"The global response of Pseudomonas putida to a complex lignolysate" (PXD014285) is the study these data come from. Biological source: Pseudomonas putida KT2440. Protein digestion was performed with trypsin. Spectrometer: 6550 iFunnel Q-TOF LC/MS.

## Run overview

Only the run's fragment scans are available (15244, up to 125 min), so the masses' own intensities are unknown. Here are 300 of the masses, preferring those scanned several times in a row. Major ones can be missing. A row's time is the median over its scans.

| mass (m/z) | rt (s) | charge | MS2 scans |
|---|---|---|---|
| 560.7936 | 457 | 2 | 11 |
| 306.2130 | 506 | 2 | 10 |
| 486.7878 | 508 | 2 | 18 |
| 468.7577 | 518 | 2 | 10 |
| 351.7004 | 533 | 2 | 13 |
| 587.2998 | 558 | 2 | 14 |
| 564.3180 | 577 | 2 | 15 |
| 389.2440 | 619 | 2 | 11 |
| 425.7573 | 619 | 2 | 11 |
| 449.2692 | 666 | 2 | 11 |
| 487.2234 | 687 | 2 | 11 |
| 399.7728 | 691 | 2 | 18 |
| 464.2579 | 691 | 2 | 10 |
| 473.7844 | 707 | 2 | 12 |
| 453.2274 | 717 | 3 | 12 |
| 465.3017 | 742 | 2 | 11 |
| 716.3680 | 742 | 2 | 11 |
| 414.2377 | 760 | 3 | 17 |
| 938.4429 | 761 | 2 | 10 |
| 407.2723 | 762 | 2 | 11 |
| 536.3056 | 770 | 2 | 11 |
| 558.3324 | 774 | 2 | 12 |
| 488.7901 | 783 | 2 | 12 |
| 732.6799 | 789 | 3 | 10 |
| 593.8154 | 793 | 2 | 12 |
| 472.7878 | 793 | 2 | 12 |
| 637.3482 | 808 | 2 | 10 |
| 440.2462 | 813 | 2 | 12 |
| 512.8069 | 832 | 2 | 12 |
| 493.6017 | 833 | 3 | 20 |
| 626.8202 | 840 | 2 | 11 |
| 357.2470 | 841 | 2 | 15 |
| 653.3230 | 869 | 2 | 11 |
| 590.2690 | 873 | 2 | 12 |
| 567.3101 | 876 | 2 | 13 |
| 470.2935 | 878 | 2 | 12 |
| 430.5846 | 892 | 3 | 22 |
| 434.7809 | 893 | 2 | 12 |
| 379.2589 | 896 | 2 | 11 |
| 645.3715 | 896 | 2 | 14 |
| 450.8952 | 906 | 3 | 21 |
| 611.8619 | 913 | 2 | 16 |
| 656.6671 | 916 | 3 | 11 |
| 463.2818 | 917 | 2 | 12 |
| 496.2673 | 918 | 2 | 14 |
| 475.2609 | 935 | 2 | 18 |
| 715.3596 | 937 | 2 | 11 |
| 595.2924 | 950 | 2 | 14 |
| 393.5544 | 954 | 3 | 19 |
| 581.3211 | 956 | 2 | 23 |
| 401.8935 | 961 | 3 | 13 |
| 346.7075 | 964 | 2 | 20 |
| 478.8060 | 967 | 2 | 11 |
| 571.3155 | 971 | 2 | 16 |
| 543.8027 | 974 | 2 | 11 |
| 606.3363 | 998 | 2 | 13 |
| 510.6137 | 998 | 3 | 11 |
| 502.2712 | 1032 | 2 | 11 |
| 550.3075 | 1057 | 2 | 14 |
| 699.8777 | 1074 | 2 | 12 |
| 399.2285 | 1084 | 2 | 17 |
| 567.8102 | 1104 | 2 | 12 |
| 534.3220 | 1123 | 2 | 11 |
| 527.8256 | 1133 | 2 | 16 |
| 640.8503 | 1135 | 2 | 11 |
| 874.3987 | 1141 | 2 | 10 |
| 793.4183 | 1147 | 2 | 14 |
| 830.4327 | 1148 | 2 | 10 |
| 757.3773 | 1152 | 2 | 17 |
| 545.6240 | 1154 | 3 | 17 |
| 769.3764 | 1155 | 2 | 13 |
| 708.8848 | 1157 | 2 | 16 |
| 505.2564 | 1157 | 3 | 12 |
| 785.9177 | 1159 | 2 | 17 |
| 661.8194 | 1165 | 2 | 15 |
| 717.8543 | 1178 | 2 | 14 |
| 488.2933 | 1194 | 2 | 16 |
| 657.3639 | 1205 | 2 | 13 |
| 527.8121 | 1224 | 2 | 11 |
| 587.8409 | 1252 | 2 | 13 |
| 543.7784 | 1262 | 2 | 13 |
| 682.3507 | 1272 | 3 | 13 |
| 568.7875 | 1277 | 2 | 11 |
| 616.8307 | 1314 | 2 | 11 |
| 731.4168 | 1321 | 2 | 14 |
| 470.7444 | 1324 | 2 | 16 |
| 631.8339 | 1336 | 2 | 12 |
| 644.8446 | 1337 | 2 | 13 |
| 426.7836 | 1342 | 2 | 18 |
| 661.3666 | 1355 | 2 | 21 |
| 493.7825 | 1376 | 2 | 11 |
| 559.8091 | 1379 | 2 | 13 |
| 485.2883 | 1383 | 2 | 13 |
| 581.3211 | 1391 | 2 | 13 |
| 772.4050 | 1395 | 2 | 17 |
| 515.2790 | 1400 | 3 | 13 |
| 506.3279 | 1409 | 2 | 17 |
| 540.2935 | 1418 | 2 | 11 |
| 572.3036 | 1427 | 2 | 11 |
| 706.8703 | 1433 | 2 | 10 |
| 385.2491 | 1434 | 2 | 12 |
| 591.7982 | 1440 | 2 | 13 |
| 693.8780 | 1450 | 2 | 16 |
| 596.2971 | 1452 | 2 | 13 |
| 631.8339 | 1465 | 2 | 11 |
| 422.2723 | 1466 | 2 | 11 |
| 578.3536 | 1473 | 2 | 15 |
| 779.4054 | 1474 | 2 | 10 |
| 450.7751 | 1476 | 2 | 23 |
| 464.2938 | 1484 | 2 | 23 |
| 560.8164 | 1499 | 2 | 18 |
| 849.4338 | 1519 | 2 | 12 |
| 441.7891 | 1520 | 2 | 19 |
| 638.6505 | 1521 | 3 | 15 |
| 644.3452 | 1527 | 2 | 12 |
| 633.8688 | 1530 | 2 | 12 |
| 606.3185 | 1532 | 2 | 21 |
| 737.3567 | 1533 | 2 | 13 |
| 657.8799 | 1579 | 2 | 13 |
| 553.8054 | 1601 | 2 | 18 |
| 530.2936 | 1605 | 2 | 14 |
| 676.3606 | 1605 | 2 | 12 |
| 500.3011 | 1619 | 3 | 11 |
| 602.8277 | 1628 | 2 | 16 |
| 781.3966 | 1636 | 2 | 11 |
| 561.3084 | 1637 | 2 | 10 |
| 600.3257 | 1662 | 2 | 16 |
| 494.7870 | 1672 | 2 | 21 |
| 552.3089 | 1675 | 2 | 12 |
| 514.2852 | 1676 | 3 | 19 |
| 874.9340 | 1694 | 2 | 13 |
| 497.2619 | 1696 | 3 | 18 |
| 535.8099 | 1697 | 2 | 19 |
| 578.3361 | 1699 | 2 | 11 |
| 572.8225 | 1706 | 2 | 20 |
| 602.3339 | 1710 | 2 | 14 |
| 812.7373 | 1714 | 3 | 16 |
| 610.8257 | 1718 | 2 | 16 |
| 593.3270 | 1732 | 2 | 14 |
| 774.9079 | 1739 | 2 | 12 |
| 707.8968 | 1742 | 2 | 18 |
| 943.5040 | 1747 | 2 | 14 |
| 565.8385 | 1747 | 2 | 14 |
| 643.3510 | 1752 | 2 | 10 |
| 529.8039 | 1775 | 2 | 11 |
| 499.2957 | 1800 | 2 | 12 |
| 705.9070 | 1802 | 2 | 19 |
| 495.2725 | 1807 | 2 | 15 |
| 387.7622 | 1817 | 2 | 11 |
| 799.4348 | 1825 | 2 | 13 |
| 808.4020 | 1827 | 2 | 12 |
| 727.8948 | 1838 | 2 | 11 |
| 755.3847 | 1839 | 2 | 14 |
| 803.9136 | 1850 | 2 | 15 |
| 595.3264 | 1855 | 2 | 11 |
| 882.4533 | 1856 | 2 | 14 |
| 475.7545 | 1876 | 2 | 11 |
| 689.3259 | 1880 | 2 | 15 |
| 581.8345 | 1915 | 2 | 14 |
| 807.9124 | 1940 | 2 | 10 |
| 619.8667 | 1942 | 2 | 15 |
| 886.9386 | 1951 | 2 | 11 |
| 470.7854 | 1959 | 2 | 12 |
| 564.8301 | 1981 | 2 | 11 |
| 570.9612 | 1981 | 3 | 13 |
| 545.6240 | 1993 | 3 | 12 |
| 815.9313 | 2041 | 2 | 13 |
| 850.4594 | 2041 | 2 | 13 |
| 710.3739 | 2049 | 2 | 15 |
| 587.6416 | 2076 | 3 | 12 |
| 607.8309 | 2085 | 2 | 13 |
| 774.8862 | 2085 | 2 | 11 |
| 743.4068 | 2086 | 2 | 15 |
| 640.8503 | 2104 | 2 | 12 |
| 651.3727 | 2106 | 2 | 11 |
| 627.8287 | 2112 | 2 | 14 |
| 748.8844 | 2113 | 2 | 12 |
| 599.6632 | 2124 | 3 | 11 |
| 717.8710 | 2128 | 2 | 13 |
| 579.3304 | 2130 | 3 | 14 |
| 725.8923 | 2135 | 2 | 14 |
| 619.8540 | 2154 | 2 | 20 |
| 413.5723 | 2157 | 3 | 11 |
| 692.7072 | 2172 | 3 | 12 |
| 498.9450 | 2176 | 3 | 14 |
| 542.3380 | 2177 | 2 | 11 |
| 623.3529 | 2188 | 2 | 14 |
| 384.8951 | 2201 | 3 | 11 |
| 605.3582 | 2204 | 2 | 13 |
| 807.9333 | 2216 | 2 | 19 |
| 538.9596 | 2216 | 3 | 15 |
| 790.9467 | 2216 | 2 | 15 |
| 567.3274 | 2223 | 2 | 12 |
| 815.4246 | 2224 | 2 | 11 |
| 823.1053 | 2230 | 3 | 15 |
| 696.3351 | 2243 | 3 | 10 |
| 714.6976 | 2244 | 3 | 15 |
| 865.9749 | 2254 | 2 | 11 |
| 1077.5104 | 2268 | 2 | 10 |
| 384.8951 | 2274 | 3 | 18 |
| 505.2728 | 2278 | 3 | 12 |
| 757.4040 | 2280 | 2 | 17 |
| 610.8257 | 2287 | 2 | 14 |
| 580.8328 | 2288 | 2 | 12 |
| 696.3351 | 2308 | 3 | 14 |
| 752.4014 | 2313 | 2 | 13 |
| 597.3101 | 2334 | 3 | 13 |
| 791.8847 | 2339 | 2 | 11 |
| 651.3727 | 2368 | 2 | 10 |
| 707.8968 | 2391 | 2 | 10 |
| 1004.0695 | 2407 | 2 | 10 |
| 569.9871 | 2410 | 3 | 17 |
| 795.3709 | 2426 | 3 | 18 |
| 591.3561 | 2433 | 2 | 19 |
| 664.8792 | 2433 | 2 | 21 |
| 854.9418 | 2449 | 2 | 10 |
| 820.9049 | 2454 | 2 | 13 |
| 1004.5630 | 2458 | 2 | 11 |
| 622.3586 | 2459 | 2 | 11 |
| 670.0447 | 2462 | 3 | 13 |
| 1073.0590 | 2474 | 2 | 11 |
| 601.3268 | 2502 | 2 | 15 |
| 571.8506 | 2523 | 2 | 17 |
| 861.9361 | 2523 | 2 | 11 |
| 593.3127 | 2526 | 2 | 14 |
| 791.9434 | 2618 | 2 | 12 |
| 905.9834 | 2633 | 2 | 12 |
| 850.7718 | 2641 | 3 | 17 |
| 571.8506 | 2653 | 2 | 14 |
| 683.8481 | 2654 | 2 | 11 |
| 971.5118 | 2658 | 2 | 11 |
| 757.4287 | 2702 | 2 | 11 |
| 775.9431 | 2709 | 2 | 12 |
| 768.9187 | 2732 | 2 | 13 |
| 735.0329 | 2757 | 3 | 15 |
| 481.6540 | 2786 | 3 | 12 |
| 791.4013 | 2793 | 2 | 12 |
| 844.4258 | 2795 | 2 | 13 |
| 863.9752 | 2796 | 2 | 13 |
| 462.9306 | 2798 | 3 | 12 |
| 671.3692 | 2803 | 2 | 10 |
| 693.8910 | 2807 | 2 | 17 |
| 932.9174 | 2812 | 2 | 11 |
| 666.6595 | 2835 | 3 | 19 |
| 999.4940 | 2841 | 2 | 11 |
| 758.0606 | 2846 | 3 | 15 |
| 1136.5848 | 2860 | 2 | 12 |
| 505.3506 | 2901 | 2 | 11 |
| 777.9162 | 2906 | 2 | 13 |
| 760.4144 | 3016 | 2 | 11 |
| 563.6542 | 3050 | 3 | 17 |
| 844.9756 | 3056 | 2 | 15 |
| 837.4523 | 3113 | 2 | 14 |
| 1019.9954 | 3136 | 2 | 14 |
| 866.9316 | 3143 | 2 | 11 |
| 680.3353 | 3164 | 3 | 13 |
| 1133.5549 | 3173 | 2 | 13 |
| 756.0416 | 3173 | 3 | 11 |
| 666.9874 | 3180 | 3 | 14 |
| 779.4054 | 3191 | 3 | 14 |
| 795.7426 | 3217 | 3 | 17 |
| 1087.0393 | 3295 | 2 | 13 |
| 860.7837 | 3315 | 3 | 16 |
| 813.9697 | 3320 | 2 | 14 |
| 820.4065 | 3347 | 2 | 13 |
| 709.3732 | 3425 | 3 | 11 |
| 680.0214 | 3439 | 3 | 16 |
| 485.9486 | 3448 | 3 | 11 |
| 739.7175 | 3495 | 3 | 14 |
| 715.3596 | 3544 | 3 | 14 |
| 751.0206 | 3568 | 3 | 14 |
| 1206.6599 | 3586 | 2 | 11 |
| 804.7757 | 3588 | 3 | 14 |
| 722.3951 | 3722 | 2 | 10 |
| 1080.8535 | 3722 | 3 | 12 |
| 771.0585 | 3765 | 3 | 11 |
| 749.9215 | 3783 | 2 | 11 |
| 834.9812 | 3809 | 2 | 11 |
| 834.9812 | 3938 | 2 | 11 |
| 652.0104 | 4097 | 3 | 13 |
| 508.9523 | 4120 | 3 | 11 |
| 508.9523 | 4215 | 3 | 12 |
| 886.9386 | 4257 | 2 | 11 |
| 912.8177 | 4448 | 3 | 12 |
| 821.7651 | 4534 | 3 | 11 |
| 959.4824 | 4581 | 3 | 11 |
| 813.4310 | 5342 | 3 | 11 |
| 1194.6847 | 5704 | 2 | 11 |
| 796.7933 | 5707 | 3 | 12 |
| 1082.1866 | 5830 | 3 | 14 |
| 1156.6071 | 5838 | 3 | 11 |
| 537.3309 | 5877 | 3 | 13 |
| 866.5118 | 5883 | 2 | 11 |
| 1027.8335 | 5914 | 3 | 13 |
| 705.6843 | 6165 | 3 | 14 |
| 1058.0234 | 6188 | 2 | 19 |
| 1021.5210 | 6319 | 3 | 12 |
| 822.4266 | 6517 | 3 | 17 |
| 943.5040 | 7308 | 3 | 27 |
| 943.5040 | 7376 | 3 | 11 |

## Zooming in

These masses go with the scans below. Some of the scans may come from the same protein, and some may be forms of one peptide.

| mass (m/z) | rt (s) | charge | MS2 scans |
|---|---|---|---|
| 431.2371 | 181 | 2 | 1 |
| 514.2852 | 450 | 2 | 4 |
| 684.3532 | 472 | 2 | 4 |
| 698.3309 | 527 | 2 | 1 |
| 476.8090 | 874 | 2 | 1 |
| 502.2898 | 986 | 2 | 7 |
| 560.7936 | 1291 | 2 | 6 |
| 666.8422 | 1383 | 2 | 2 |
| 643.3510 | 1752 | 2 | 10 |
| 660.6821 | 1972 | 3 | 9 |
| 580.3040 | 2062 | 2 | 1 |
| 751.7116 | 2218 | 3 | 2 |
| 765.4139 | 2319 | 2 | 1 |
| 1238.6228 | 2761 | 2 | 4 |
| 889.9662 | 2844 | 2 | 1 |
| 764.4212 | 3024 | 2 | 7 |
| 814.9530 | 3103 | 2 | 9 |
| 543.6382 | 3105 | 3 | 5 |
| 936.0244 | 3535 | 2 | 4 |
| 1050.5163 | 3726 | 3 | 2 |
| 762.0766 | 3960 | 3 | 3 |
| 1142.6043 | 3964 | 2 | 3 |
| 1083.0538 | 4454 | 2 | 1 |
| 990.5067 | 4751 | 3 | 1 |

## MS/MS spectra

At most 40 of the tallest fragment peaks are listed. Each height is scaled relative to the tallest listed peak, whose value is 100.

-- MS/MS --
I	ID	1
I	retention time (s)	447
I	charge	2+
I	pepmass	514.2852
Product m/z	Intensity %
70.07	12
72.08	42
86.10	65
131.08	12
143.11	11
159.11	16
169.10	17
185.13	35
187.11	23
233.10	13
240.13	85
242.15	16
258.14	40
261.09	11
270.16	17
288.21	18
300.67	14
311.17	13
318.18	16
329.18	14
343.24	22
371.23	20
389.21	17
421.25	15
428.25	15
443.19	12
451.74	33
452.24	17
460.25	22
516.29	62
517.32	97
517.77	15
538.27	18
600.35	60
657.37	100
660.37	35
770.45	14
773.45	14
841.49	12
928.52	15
Candidate: VSAKHAMKR - 75% or something else - 25%
What each peak is:
* 72.08 = imm V
* 159.11 = a2
* 169.10 = b2-H2O
* 187.11 = b2
* 240.13 = b3-H2O
* 258.14 = b3
* 421.25 = y7 2+
* 770.45 = y6
* 841.49 = y7
* 928.52 = y8

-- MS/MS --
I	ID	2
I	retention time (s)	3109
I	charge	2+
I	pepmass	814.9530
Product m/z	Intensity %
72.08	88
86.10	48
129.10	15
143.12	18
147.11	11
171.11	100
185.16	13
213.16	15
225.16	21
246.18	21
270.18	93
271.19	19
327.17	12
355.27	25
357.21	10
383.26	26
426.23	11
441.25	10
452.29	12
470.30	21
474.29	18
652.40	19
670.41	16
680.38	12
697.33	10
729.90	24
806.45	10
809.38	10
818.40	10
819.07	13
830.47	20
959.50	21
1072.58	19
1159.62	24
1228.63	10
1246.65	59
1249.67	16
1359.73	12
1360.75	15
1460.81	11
Candidate: VAVISSLENIEDIVK - 99%
What each peak is:
* 72.08 = imm V
* 86.10 = imm L/I
* 129.10 = y1-H2O
* 143.12 = a2
* 147.11 = y1
* 171.11 = b2
* 213.16 = internal-VI
* 246.18 = y2
* 270.18 = b3
* 355.27 = a4
* 383.26 = b4
* 452.29 = b5-H2O
* 470.30 = b5
* 474.29 = y4
* 652.40 = b7-H2O
* 670.41 = b7
* 680.38 = y12 2+
* 729.90 = y13 2+
* 806.45 = parent-NH3 2+
* 830.47 = y7
* 959.50 = y8
* 1072.58 = y9
* 1159.62 = y10
* 1228.63 = y11-H2O
* 1246.65 = y11
* 1359.73 = y12

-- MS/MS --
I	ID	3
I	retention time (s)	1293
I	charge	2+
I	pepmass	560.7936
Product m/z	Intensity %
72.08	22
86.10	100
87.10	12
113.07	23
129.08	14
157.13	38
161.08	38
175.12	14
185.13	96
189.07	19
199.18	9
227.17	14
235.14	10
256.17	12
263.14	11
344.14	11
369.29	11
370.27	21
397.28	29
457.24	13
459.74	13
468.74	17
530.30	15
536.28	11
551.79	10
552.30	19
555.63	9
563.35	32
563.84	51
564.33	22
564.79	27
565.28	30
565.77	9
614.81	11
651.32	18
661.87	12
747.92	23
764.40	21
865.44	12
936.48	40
Candidate: LAATLDDFVR - 90%
What each peak is:
* 72.08 = imm V
* 86.10 = imm L/I
* 87.10 = imm L/I isotope
* 157.13 = a2
* 175.12 = y1
* 185.13 = b2
* 256.17 = b3
* 344.14 = internal-LDD
* 459.74 = y8-H2O 2+
* 468.74 = y8 2+
* 536.28 = y4
* 551.79 = parent-H2O 2+
* 651.32 = y5
* 764.40 = y6
* 865.44 = y7
* 936.48 = y8

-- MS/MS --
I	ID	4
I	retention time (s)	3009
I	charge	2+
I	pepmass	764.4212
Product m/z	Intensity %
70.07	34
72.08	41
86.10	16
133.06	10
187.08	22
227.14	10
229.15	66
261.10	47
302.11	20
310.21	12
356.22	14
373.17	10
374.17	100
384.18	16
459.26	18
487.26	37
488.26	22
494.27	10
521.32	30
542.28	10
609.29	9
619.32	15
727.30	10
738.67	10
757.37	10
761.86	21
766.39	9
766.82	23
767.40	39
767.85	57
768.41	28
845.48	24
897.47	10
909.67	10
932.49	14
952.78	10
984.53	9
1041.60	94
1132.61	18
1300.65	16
Candidate: MELIPVILSGGVGSR - 90%
What each peak is:
* 70.07 = imm P
* 72.08 = imm V
* 86.10 = imm L/I
* 310.21 = internal-IPV
* 356.22 = internal-ELI
* 374.17 = b3
* 459.26 = a4
* 487.26 = b4
* 619.32 = y7
* 845.48 = y9
* 1041.60 = y11

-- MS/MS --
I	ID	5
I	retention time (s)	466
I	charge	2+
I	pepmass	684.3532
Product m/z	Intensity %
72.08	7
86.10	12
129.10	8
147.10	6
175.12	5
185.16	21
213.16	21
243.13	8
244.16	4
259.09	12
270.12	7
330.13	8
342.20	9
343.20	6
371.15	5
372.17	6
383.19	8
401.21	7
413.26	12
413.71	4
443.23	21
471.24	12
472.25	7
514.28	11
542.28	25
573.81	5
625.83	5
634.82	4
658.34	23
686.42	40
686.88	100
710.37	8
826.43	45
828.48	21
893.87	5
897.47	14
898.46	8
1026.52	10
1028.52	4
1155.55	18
Candidate: VLEEAPAPGIDEK - 99%
What each peak is:
* 72.08 = imm V
* 86.10 = imm L/I
* 129.10 = y1-H2O
* 185.16 = a2
* 213.16 = b2
* 243.13 = internal-LE
* 330.13 = internal-EEA
* 342.20 = b3
* 372.17 = internal-LEE
* 383.19 = internal-PGID
* 413.71 = y8 2+
* 471.24 = b4
* 542.28 = b5
* 634.82 = y12 2+
* 658.34 = y6
* 710.37 = b7
* 826.43 = y8
* 897.47 = y9
* 1026.52 = y10
* 1155.55 = y11

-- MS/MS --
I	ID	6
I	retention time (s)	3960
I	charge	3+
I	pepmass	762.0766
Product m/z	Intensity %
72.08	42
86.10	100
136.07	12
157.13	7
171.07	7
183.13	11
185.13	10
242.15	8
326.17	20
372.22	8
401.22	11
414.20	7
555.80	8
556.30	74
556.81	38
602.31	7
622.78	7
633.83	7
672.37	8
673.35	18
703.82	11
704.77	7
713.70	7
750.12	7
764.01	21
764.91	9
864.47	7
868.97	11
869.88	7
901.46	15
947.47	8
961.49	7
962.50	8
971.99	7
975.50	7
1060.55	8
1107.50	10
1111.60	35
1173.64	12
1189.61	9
Candidate: VMGIFLGQDVIPIDLAETPQK - 90%
What each peak is:
* 72.08 = imm V
* 86.10 = imm L/I
* 157.13 = internal-LA-CO
* 185.13 = internal-LA
* 326.17 = internal-PID
* 401.22 = b4
* 414.20 = internal-LGQD
* 556.30 = y10 2+
* 602.31 = y5
* 673.35 = y6
* 868.97 = y16 2+
* 901.46 = y8
* 961.49 = b9
* 1060.55 = b10
* 1111.60 = y10
* 1173.64 = b11

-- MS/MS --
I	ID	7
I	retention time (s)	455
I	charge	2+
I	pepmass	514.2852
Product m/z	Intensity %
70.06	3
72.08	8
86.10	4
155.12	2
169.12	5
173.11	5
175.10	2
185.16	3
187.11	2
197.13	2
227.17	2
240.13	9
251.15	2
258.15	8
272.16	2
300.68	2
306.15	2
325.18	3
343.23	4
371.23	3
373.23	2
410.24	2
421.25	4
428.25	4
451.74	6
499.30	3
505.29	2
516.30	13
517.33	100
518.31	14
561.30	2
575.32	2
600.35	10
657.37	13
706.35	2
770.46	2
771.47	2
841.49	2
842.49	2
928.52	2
Candidate: VSAKHAMKR - 90%
What each peak is:
* 72.08 = imm V
* 187.11 = b2
* 240.13 = b3-H2O
* 258.15 = b3
* 421.25 = y7 2+
* 505.29 = y4
* 770.46 = y6
* 841.49 = y7
* 928.52 = y8

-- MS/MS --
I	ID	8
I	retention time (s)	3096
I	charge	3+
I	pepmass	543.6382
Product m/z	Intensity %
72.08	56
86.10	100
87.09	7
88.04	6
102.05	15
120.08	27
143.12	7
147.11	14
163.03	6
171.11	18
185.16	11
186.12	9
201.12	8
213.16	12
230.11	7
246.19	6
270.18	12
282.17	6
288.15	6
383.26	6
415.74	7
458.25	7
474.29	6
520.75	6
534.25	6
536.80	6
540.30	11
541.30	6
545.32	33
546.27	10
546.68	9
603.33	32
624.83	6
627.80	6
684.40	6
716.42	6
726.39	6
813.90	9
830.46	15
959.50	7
The same neutral mass as scan 2, in a different charge state and at about the same time. Shared peaks include scan 2's b2, b3, b4, y1, y4, y7 and y8.
Candidate: VAVISSLENIEDIVK - 99%
What each peak is:
* 72.08 = imm V
* 86.10 = imm L/I
* 88.04 = imm D
* 102.05 = imm E
* 143.12 = a2
* 147.11 = y1
* 171.11 = b2
* 201.12 = internal-IS
* 213.16 = internal-VI
* 270.18 = b3
* 288.15 = internal-ISS
* 383.26 = b4
* 415.74 = y7 2+
* 474.29 = y4
* 536.80 = y9 2+
* 603.33 = y5
* 716.42 = y6
* 830.46 = y7
* 959.50 = y8

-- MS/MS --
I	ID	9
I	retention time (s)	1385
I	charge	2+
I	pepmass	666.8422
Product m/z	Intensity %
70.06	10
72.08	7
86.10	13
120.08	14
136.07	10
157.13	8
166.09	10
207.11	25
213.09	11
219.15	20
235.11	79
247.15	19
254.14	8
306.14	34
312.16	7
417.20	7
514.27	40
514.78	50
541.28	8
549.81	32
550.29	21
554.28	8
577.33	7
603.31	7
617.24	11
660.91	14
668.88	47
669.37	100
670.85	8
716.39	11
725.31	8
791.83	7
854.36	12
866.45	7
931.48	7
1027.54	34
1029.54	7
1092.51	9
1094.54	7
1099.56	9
Candidate: AYAPDVLEAVER - 90%
What each peak is:
* 70.06 = imm P
* 72.08 = imm V
* 86.10 = imm L/I
* 136.07 = imm Y
* 207.11 = a2
* 235.11 = b2
* 306.14 = b3
* 312.16 = internal-PDV
* 514.27 = y9 2+
* 514.78 = y9 2+ isotope
* 541.28 = y10-NH3 2+
* 603.31 = y5
* 716.39 = y6
* 1027.54 = y9

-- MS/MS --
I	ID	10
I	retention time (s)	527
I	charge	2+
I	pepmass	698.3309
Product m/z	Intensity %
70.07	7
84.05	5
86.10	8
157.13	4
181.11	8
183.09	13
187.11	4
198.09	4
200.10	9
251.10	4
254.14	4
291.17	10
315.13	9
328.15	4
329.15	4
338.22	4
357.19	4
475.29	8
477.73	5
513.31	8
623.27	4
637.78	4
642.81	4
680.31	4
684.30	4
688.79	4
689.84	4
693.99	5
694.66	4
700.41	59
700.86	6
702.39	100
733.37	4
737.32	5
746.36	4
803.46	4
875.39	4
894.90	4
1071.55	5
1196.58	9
Candidate: AQDDYSLQALGSK - 90%
What each peak is:
* 84.05 = imm Q-NH3
* 86.10 = imm L/I
* 200.10 = b2
* 291.17 = y3
* 315.13 = b3
* 475.29 = y5
* 689.84 = parent-NH3 2+
* 803.46 = y8
* 1196.58 = y11

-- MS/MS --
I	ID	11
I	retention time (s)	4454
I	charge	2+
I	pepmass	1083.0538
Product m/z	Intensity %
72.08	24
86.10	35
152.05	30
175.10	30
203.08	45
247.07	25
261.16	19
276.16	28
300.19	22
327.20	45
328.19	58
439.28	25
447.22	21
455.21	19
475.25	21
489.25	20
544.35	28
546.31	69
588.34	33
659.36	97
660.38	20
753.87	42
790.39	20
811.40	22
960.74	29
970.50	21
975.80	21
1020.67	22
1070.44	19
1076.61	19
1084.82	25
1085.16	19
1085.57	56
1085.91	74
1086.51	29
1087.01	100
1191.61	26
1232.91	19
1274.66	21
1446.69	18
Candidate: IDVLFAPSMWPESFGLVTR - 90%
What each peak is:
* 72.08 = imm V
* 86.10 = imm L/I
* 276.16 = y2
* 300.19 = a3
* 328.19 = b3
* 475.25 = internal-DVLF
* 588.34 = b5
* 659.36 = b6
* 753.87 = y13 2+
* 1191.61 = y10

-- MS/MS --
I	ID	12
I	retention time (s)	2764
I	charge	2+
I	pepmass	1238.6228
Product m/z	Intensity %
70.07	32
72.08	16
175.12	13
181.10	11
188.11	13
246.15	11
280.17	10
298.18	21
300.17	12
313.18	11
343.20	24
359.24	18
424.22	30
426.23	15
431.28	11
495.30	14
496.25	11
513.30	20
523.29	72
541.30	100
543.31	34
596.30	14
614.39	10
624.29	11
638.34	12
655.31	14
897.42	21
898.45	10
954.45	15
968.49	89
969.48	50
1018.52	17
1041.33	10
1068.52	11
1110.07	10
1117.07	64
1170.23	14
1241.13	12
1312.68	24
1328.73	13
Candidate: SGVPTVPGSDGPLPEDEEVALAIAR - 90%
What each peak is:
* 70.07 = imm P
* 72.08 = imm V
* 175.12 = y1
* 246.15 = y2
* 359.24 = y3
* 424.22 = b5-H2O
* 513.30 = a6
* 523.29 = b6-H2O
* 541.30 = b6
* 614.39 = y6
* 897.42 = b10
* 954.45 = b11
* 968.49 = y19 2+
* 1117.07 = y22 2+
* 1312.68 = y12

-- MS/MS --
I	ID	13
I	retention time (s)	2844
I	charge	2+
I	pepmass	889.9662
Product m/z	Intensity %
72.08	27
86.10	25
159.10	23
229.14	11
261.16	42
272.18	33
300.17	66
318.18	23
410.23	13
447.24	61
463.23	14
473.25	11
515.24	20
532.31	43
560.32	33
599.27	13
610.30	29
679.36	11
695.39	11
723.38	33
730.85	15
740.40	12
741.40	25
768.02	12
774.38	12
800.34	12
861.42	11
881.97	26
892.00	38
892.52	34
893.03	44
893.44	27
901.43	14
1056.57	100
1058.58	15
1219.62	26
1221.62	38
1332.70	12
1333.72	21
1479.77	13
Candidate: WLFIYPEQGIATVNK - 90%
What each peak is:
* 72.08 = imm V
* 86.10 = imm L/I
* 261.16 = y2
* 272.18 = a2
* 300.17 = b2
* 447.24 = b3
* 532.31 = y5
* 560.32 = b4
* 723.38 = b5
* 740.40 = y13 2+
* 1056.57 = y10
* 1219.62 = y11
* 1332.70 = y12
* 1479.77 = y13

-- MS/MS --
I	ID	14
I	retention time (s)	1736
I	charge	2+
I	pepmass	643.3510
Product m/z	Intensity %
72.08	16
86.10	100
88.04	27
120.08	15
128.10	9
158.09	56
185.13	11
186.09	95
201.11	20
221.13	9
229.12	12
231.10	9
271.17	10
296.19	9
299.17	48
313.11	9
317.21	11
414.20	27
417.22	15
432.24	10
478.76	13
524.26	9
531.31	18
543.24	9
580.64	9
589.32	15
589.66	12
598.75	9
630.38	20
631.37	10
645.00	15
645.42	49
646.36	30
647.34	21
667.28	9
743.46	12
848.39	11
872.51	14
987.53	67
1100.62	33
Candidate: NALDEIVVDGIK - 99%
What each peak is:
* 72.08 = imm V
* 86.10 = imm L/I
* 88.04 = imm D
* 158.09 = a2
* 186.09 = b2
* 229.12 = internal-LD
* 271.17 = a3
* 299.17 = b3
* 317.21 = y3
* 414.20 = b4
* 432.24 = y4
* 531.31 = y5
* 543.24 = b5
* 630.38 = y6
* 743.46 = y7
* 872.51 = y8
* 987.53 = y9
* 1100.62 = y10

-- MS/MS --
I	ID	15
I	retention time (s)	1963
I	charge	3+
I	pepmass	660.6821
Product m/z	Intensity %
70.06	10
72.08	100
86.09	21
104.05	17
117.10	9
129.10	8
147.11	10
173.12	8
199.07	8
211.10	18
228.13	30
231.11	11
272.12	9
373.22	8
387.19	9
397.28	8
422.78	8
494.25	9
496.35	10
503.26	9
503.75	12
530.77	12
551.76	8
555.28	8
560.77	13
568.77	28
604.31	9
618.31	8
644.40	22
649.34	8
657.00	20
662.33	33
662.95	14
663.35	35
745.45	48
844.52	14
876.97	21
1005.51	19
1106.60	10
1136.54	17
Candidate: VQVEHPVSEMVTGIDIVK - 90%
What each peak is:
* 70.06 = imm P
* 72.08 = imm V
* 86.09 = imm L/I
* 104.05 = imm M
* 211.10 = b2-NH3
* 228.13 = b2
* 373.22 = y7 2+
* 387.19 = internal-TGID
* 494.25 = b9-H2O 2+
* 503.26 = b9 2+
* 568.77 = b10 2+
* 618.31 = b11 2+
* 644.40 = y6
* 745.45 = y7
* 844.52 = y8
* 876.97 = y16 2+
* 1005.51 = b9
* 1136.54 = b10

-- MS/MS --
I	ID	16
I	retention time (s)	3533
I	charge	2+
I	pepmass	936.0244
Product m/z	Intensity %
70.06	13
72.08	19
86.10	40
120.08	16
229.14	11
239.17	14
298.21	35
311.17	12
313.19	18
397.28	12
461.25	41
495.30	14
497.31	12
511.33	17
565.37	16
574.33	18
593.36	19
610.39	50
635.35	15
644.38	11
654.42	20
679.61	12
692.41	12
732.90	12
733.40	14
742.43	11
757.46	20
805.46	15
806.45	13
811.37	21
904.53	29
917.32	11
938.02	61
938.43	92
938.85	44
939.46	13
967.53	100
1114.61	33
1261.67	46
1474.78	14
Candidate: IALVNVFFPPQAIGGATR - 90%
What each peak is:
* 70.06 = imm P
* 72.08 = imm V
* 86.10 = imm L/I
* 120.08 = imm F
* 298.21 = b3
* 313.19 = internal-VNV
* 397.28 = b4
* 461.25 = y5
* 511.33 = b5
* 574.33 = y6
* 593.36 = b6-NH3
* 610.39 = b6
* 757.46 = b7
* 904.53 = b8
* 967.53 = y10
* 1114.61 = y11
* 1261.67 = y12
* 1474.78 = y14

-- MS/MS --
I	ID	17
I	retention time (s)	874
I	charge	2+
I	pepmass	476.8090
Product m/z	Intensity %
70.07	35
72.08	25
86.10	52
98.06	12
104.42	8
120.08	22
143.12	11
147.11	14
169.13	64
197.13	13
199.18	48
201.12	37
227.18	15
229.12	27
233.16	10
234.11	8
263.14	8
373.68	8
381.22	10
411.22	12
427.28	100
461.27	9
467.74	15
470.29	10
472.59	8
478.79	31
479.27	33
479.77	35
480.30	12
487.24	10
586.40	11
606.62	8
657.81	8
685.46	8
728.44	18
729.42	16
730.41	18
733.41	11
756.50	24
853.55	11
Candidate: VPAVVQVIK - 99%
What each peak is:
* 70.07 = imm P
* 72.08 = imm V
* 86.10 = imm L/I
* 147.11 = y1
* 169.13 = a2
* 197.13 = b2
* 427.28 = y8 2+
* 586.40 = y5
* 685.46 = y6
* 756.50 = y7
* 853.55 = y8

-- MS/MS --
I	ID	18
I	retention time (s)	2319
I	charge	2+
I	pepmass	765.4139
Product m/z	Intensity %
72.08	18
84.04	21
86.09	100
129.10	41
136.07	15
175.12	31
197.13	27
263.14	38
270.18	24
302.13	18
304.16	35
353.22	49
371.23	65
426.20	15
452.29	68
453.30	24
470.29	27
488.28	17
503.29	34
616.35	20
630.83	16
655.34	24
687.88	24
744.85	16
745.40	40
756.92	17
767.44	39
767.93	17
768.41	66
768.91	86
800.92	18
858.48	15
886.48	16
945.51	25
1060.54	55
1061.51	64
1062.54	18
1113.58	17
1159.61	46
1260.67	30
Candidate: unassigned

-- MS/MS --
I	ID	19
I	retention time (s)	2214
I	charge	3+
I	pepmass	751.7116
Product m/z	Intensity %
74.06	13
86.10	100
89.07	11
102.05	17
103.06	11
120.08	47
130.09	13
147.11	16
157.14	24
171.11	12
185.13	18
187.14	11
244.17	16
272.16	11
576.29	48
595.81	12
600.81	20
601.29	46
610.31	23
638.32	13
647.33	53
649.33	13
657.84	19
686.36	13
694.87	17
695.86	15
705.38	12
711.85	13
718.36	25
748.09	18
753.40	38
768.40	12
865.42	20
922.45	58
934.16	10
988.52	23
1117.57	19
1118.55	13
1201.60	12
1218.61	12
Candidate: AIAQAHPDALETLGFAAGSMGPK - 99%
What each peak is:
* 74.06 = y1 2+
* 86.10 = imm L/I
* 120.08 = imm F
* 130.09 = y1-NH3
* 147.11 = y1
* 157.14 = a2
* 185.13 = b2
* 244.17 = y2
* 272.16 = internal-TLG
* 576.29 = y6
* 600.81 = b12-H2O 2+
* 601.29 = b12-NH3 2+
* 647.33 = y7
* 657.84 = b13-NH3 2+
* 686.36 = b14-NH3 2+
* 694.87 = b14 2+
* 718.36 = y8
* 768.40 = b15 2+
* 865.42 = y9
* 922.45 = y10
* 988.52 = b10
* 1117.57 = b11
* 1118.55 = y12-H2O
* 1201.60 = b12-NH3
* 1218.61 = b12

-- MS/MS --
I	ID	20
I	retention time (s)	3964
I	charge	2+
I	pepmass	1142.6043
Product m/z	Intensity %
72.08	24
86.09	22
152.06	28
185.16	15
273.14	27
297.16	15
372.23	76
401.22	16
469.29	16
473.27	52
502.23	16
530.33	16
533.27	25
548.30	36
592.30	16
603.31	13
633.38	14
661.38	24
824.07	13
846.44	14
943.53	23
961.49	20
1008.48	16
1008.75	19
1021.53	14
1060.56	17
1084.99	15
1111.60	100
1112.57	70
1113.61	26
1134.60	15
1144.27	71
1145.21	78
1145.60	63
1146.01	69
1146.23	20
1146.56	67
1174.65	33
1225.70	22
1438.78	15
The same neutral mass as scan 6, at another charge and at about the same time. Recurring here: that scan's b4, b9, b10 and y10.
Candidate: VMGIFLGQDVIPIDLAETPQK - 90%
What each peak is:
* 72.08 = imm V
* 86.09 = imm L/I
* 372.23 = y3
* 401.22 = b4
* 473.27 = y4
* 548.30 = b5
* 633.38 = a6
* 661.38 = b6
* 846.44 = b8
* 961.49 = b9
* 1060.56 = b10
* 1111.60 = y10
* 1438.78 = y13

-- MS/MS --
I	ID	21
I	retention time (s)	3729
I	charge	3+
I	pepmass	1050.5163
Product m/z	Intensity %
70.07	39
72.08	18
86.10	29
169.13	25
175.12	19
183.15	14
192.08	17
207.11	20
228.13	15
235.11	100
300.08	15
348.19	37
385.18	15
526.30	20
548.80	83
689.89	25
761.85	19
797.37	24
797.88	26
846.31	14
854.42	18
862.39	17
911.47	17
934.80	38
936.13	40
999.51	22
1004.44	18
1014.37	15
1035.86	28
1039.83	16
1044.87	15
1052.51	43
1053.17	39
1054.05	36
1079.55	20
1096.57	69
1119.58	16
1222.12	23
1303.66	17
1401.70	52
Candidate: AYLPVYGDLSEGAAHDLPALPPLGNLNTDR - 90%
What each peak is:
* 70.07 = imm P
* 72.08 = imm V
* 86.10 = imm L/I
* 175.12 = y1
* 207.11 = a2
* 228.13 = internal-NL
* 235.11 = b2
* 348.19 = b3
* 526.30 = b5-H2O
* 548.80 = y10 2+
* 934.80 = y27 3+
* 999.51 = y9
* 1044.87 = parent-NH3 3+
* 1079.55 = b10
* 1096.57 = y10
* 1222.12 = y24 2+
* 1303.66 = y25 2+
* 1401.70 = y27 2+

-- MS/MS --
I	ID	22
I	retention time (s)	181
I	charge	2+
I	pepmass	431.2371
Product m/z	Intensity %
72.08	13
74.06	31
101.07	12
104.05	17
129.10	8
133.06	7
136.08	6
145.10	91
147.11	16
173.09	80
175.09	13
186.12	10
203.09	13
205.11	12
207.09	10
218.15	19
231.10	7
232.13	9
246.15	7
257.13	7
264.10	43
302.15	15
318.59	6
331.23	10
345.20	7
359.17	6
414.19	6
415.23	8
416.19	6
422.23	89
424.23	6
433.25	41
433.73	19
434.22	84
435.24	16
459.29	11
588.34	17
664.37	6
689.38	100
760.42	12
Candidate: TATEQIAK - 90%
What each peak is:
* 74.06 = a1
* 101.07 = imm Q
* 129.10 = y1-H2O
* 145.10 = a2
* 147.11 = y1
* 173.09 = b2
* 218.15 = y2
* 331.23 = y3
* 345.20 = y6 2+
* 422.23 = parent-H2O 2+
* 459.29 = y4
* 588.34 = y5
* 689.38 = y6
* 760.42 = y7

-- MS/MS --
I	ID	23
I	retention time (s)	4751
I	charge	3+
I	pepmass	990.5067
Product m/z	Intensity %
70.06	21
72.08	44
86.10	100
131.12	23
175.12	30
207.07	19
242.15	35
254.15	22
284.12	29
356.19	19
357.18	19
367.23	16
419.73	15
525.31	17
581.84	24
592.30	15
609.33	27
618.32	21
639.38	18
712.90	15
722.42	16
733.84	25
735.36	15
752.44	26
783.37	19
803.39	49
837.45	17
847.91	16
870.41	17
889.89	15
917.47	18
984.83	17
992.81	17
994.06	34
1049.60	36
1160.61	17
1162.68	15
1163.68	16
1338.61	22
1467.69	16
Candidate: LQNPGVIDLVLIEVQSGDYLGEDDIVR - 99%
What each peak is:
* 70.06 = imm P
* 72.08 = imm V
* 86.10 = imm L/I
* 175.12 = y1
* 242.15 = b2
* 254.15 = internal-PGV
* 356.19 = b3
* 357.18 = internal-EVQ
* 367.23 = internal-PGVI
* 592.30 = b6-NH3
* 609.33 = b6
* 722.42 = b7
* 733.84 = y13 2+
* 783.37 = y14 2+
* 803.39 = y7
* 837.45 = b8
* 847.91 = y15 2+
* 984.83 = parent-NH3 3+
* 1049.60 = b10
* 1162.68 = b11
* 1163.68 = b11 isotope
* 1338.61 = y12

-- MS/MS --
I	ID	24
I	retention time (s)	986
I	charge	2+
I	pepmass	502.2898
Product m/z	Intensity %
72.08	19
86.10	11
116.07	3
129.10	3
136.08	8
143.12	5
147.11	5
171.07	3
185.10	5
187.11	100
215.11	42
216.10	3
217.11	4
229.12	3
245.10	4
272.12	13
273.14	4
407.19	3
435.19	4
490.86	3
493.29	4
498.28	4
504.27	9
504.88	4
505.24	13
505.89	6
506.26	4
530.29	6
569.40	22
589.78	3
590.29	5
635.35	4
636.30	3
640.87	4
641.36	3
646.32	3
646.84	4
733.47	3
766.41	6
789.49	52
Candidate: DVGYPVIIK - 90%
What each peak is:
* 72.08 = imm V
* 86.10 = imm L/I
* 136.08 = imm Y
* 147.11 = y1
* 187.11 = a2
* 215.11 = b2
* 272.12 = b3
* 407.19 = a4
* 435.19 = b4
* 493.29 = parent-H2O 2+
* 569.40 = y5
* 789.49 = y7

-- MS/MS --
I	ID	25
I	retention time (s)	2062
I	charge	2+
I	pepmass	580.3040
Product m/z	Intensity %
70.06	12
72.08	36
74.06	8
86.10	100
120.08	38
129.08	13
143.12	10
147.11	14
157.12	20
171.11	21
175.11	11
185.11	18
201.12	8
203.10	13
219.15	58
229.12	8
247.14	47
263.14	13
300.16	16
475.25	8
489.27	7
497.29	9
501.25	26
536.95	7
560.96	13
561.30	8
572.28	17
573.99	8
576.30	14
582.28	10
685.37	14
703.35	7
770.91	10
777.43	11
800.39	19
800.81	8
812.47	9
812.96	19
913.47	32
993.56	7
Candidate: FVLDLAYYR - 99%
What each peak is:
* 72.08 = imm V
* 86.10 = imm L/I
* 120.08 = imm F
* 201.12 = internal-LD-CO
* 219.15 = a2
* 229.12 = internal-LD
* 247.14 = b2
* 300.16 = internal-DLA
* 475.25 = b4
* 501.25 = y3
* 572.28 = y4
* 685.37 = y5
* 800.39 = y6
* 913.47 = y7

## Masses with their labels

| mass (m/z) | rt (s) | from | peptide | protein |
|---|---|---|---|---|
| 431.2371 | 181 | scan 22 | TATEQIAK | arcC |
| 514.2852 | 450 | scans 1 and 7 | VSAKHAMKR | a variant or close relative of accC |
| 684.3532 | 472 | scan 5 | VLEEAPAPGIDEK | accC |
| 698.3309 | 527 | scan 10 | AQDDYSLQALGSK | Glycosyl transferase (Q88LZ0) |
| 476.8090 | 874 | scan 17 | VPAVVQVIK | Glycosyl transferase (Q88LZ0) |
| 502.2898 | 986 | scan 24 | DVGYPVIIK | accC |
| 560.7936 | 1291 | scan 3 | LAATLDDFVR | Glycosyl transferase (Q88LZ0) |
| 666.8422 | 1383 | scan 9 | AYAPDVLEAVER | Alginate biosynthesis protein AlgA (Q88M00) |
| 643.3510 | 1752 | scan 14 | NALDEIVVDGIK | accC |
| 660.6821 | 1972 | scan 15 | VQVEHPVSEMVTGIDIVK | accC |
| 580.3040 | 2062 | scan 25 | FVLDLAYYR | Glycosyl transferase (Q88LZ0) |
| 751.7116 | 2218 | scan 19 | AIAQAHPDALETLGFAAGSMGPK | arcC |
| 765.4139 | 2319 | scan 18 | unknown | - |
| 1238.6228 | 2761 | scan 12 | SGVPTVPGSDGPLPEDEEVALAIAR | accC |
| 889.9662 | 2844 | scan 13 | WLFIYPEQGIATVNK | cyoA |
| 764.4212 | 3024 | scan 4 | MELIPVILSGGVGSR | Alginate biosynthesis protein AlgA (Q88M00) |
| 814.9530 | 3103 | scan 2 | VAVISSLENIEDIVK | arcC |
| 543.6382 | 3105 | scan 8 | VAVISSLENIEDIVK | arcC |
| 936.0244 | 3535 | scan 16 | IALVNVFFPPQAIGGATR | Glycosyl transferase (Q88LZ0) |
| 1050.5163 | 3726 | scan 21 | AYLPVYGDLSEGAAHDLPALPPLGNLNTDR | Glycosyl transferase (Q88LZ0) |
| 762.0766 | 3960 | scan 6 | VMGIFLGQDVIPIDLAETPQK | Glycosyl transferase (Q88LZ0) |
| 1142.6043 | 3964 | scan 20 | VMGIFLGQDVIPIDLAETPQK | Glycosyl transferase (Q88LZ0) |
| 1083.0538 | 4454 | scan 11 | IDVLFAPSMWPESFGLVTR | Glycosyl transferase (Q88LZ0) |
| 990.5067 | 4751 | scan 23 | LQNPGVIDLVLIEVQSGDYLGEDDIVR | Alginate biosynthesis protein AlgA (Q88M00) |

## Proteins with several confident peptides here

- Scans 2, 8, 19 and 22: 3 peptides of Carbamate kinase (arcC, Q88P54). These scans cover residues 30-37, 242-264 and 278-292 of its 309 residues.
- Scans 3, 6, 10, 11, 16, 17, 20, 21 and 25: 8 peptides of Glycosyl transferase (PP_1786, Q88LZ0). These scans cover residues 35-43, 184-204, 354-383, 440-448, 710-732, 743-760 and 1040-1058 of its 1147 residues.
- Scans 4, 9 and 23: 3 peptides of Alginate biosynthesis protein AlgA (PP_1776, Q88M00). These scans cover residues 1-15, 215-226 and 444-470 of its 480 residues.
- Scans 5, 7, 12, 14, 15 and 24: 6 peptides of Biotin carboxylase (accC, Q88QD6) or of its close relatives. Scan 1 may belong here too.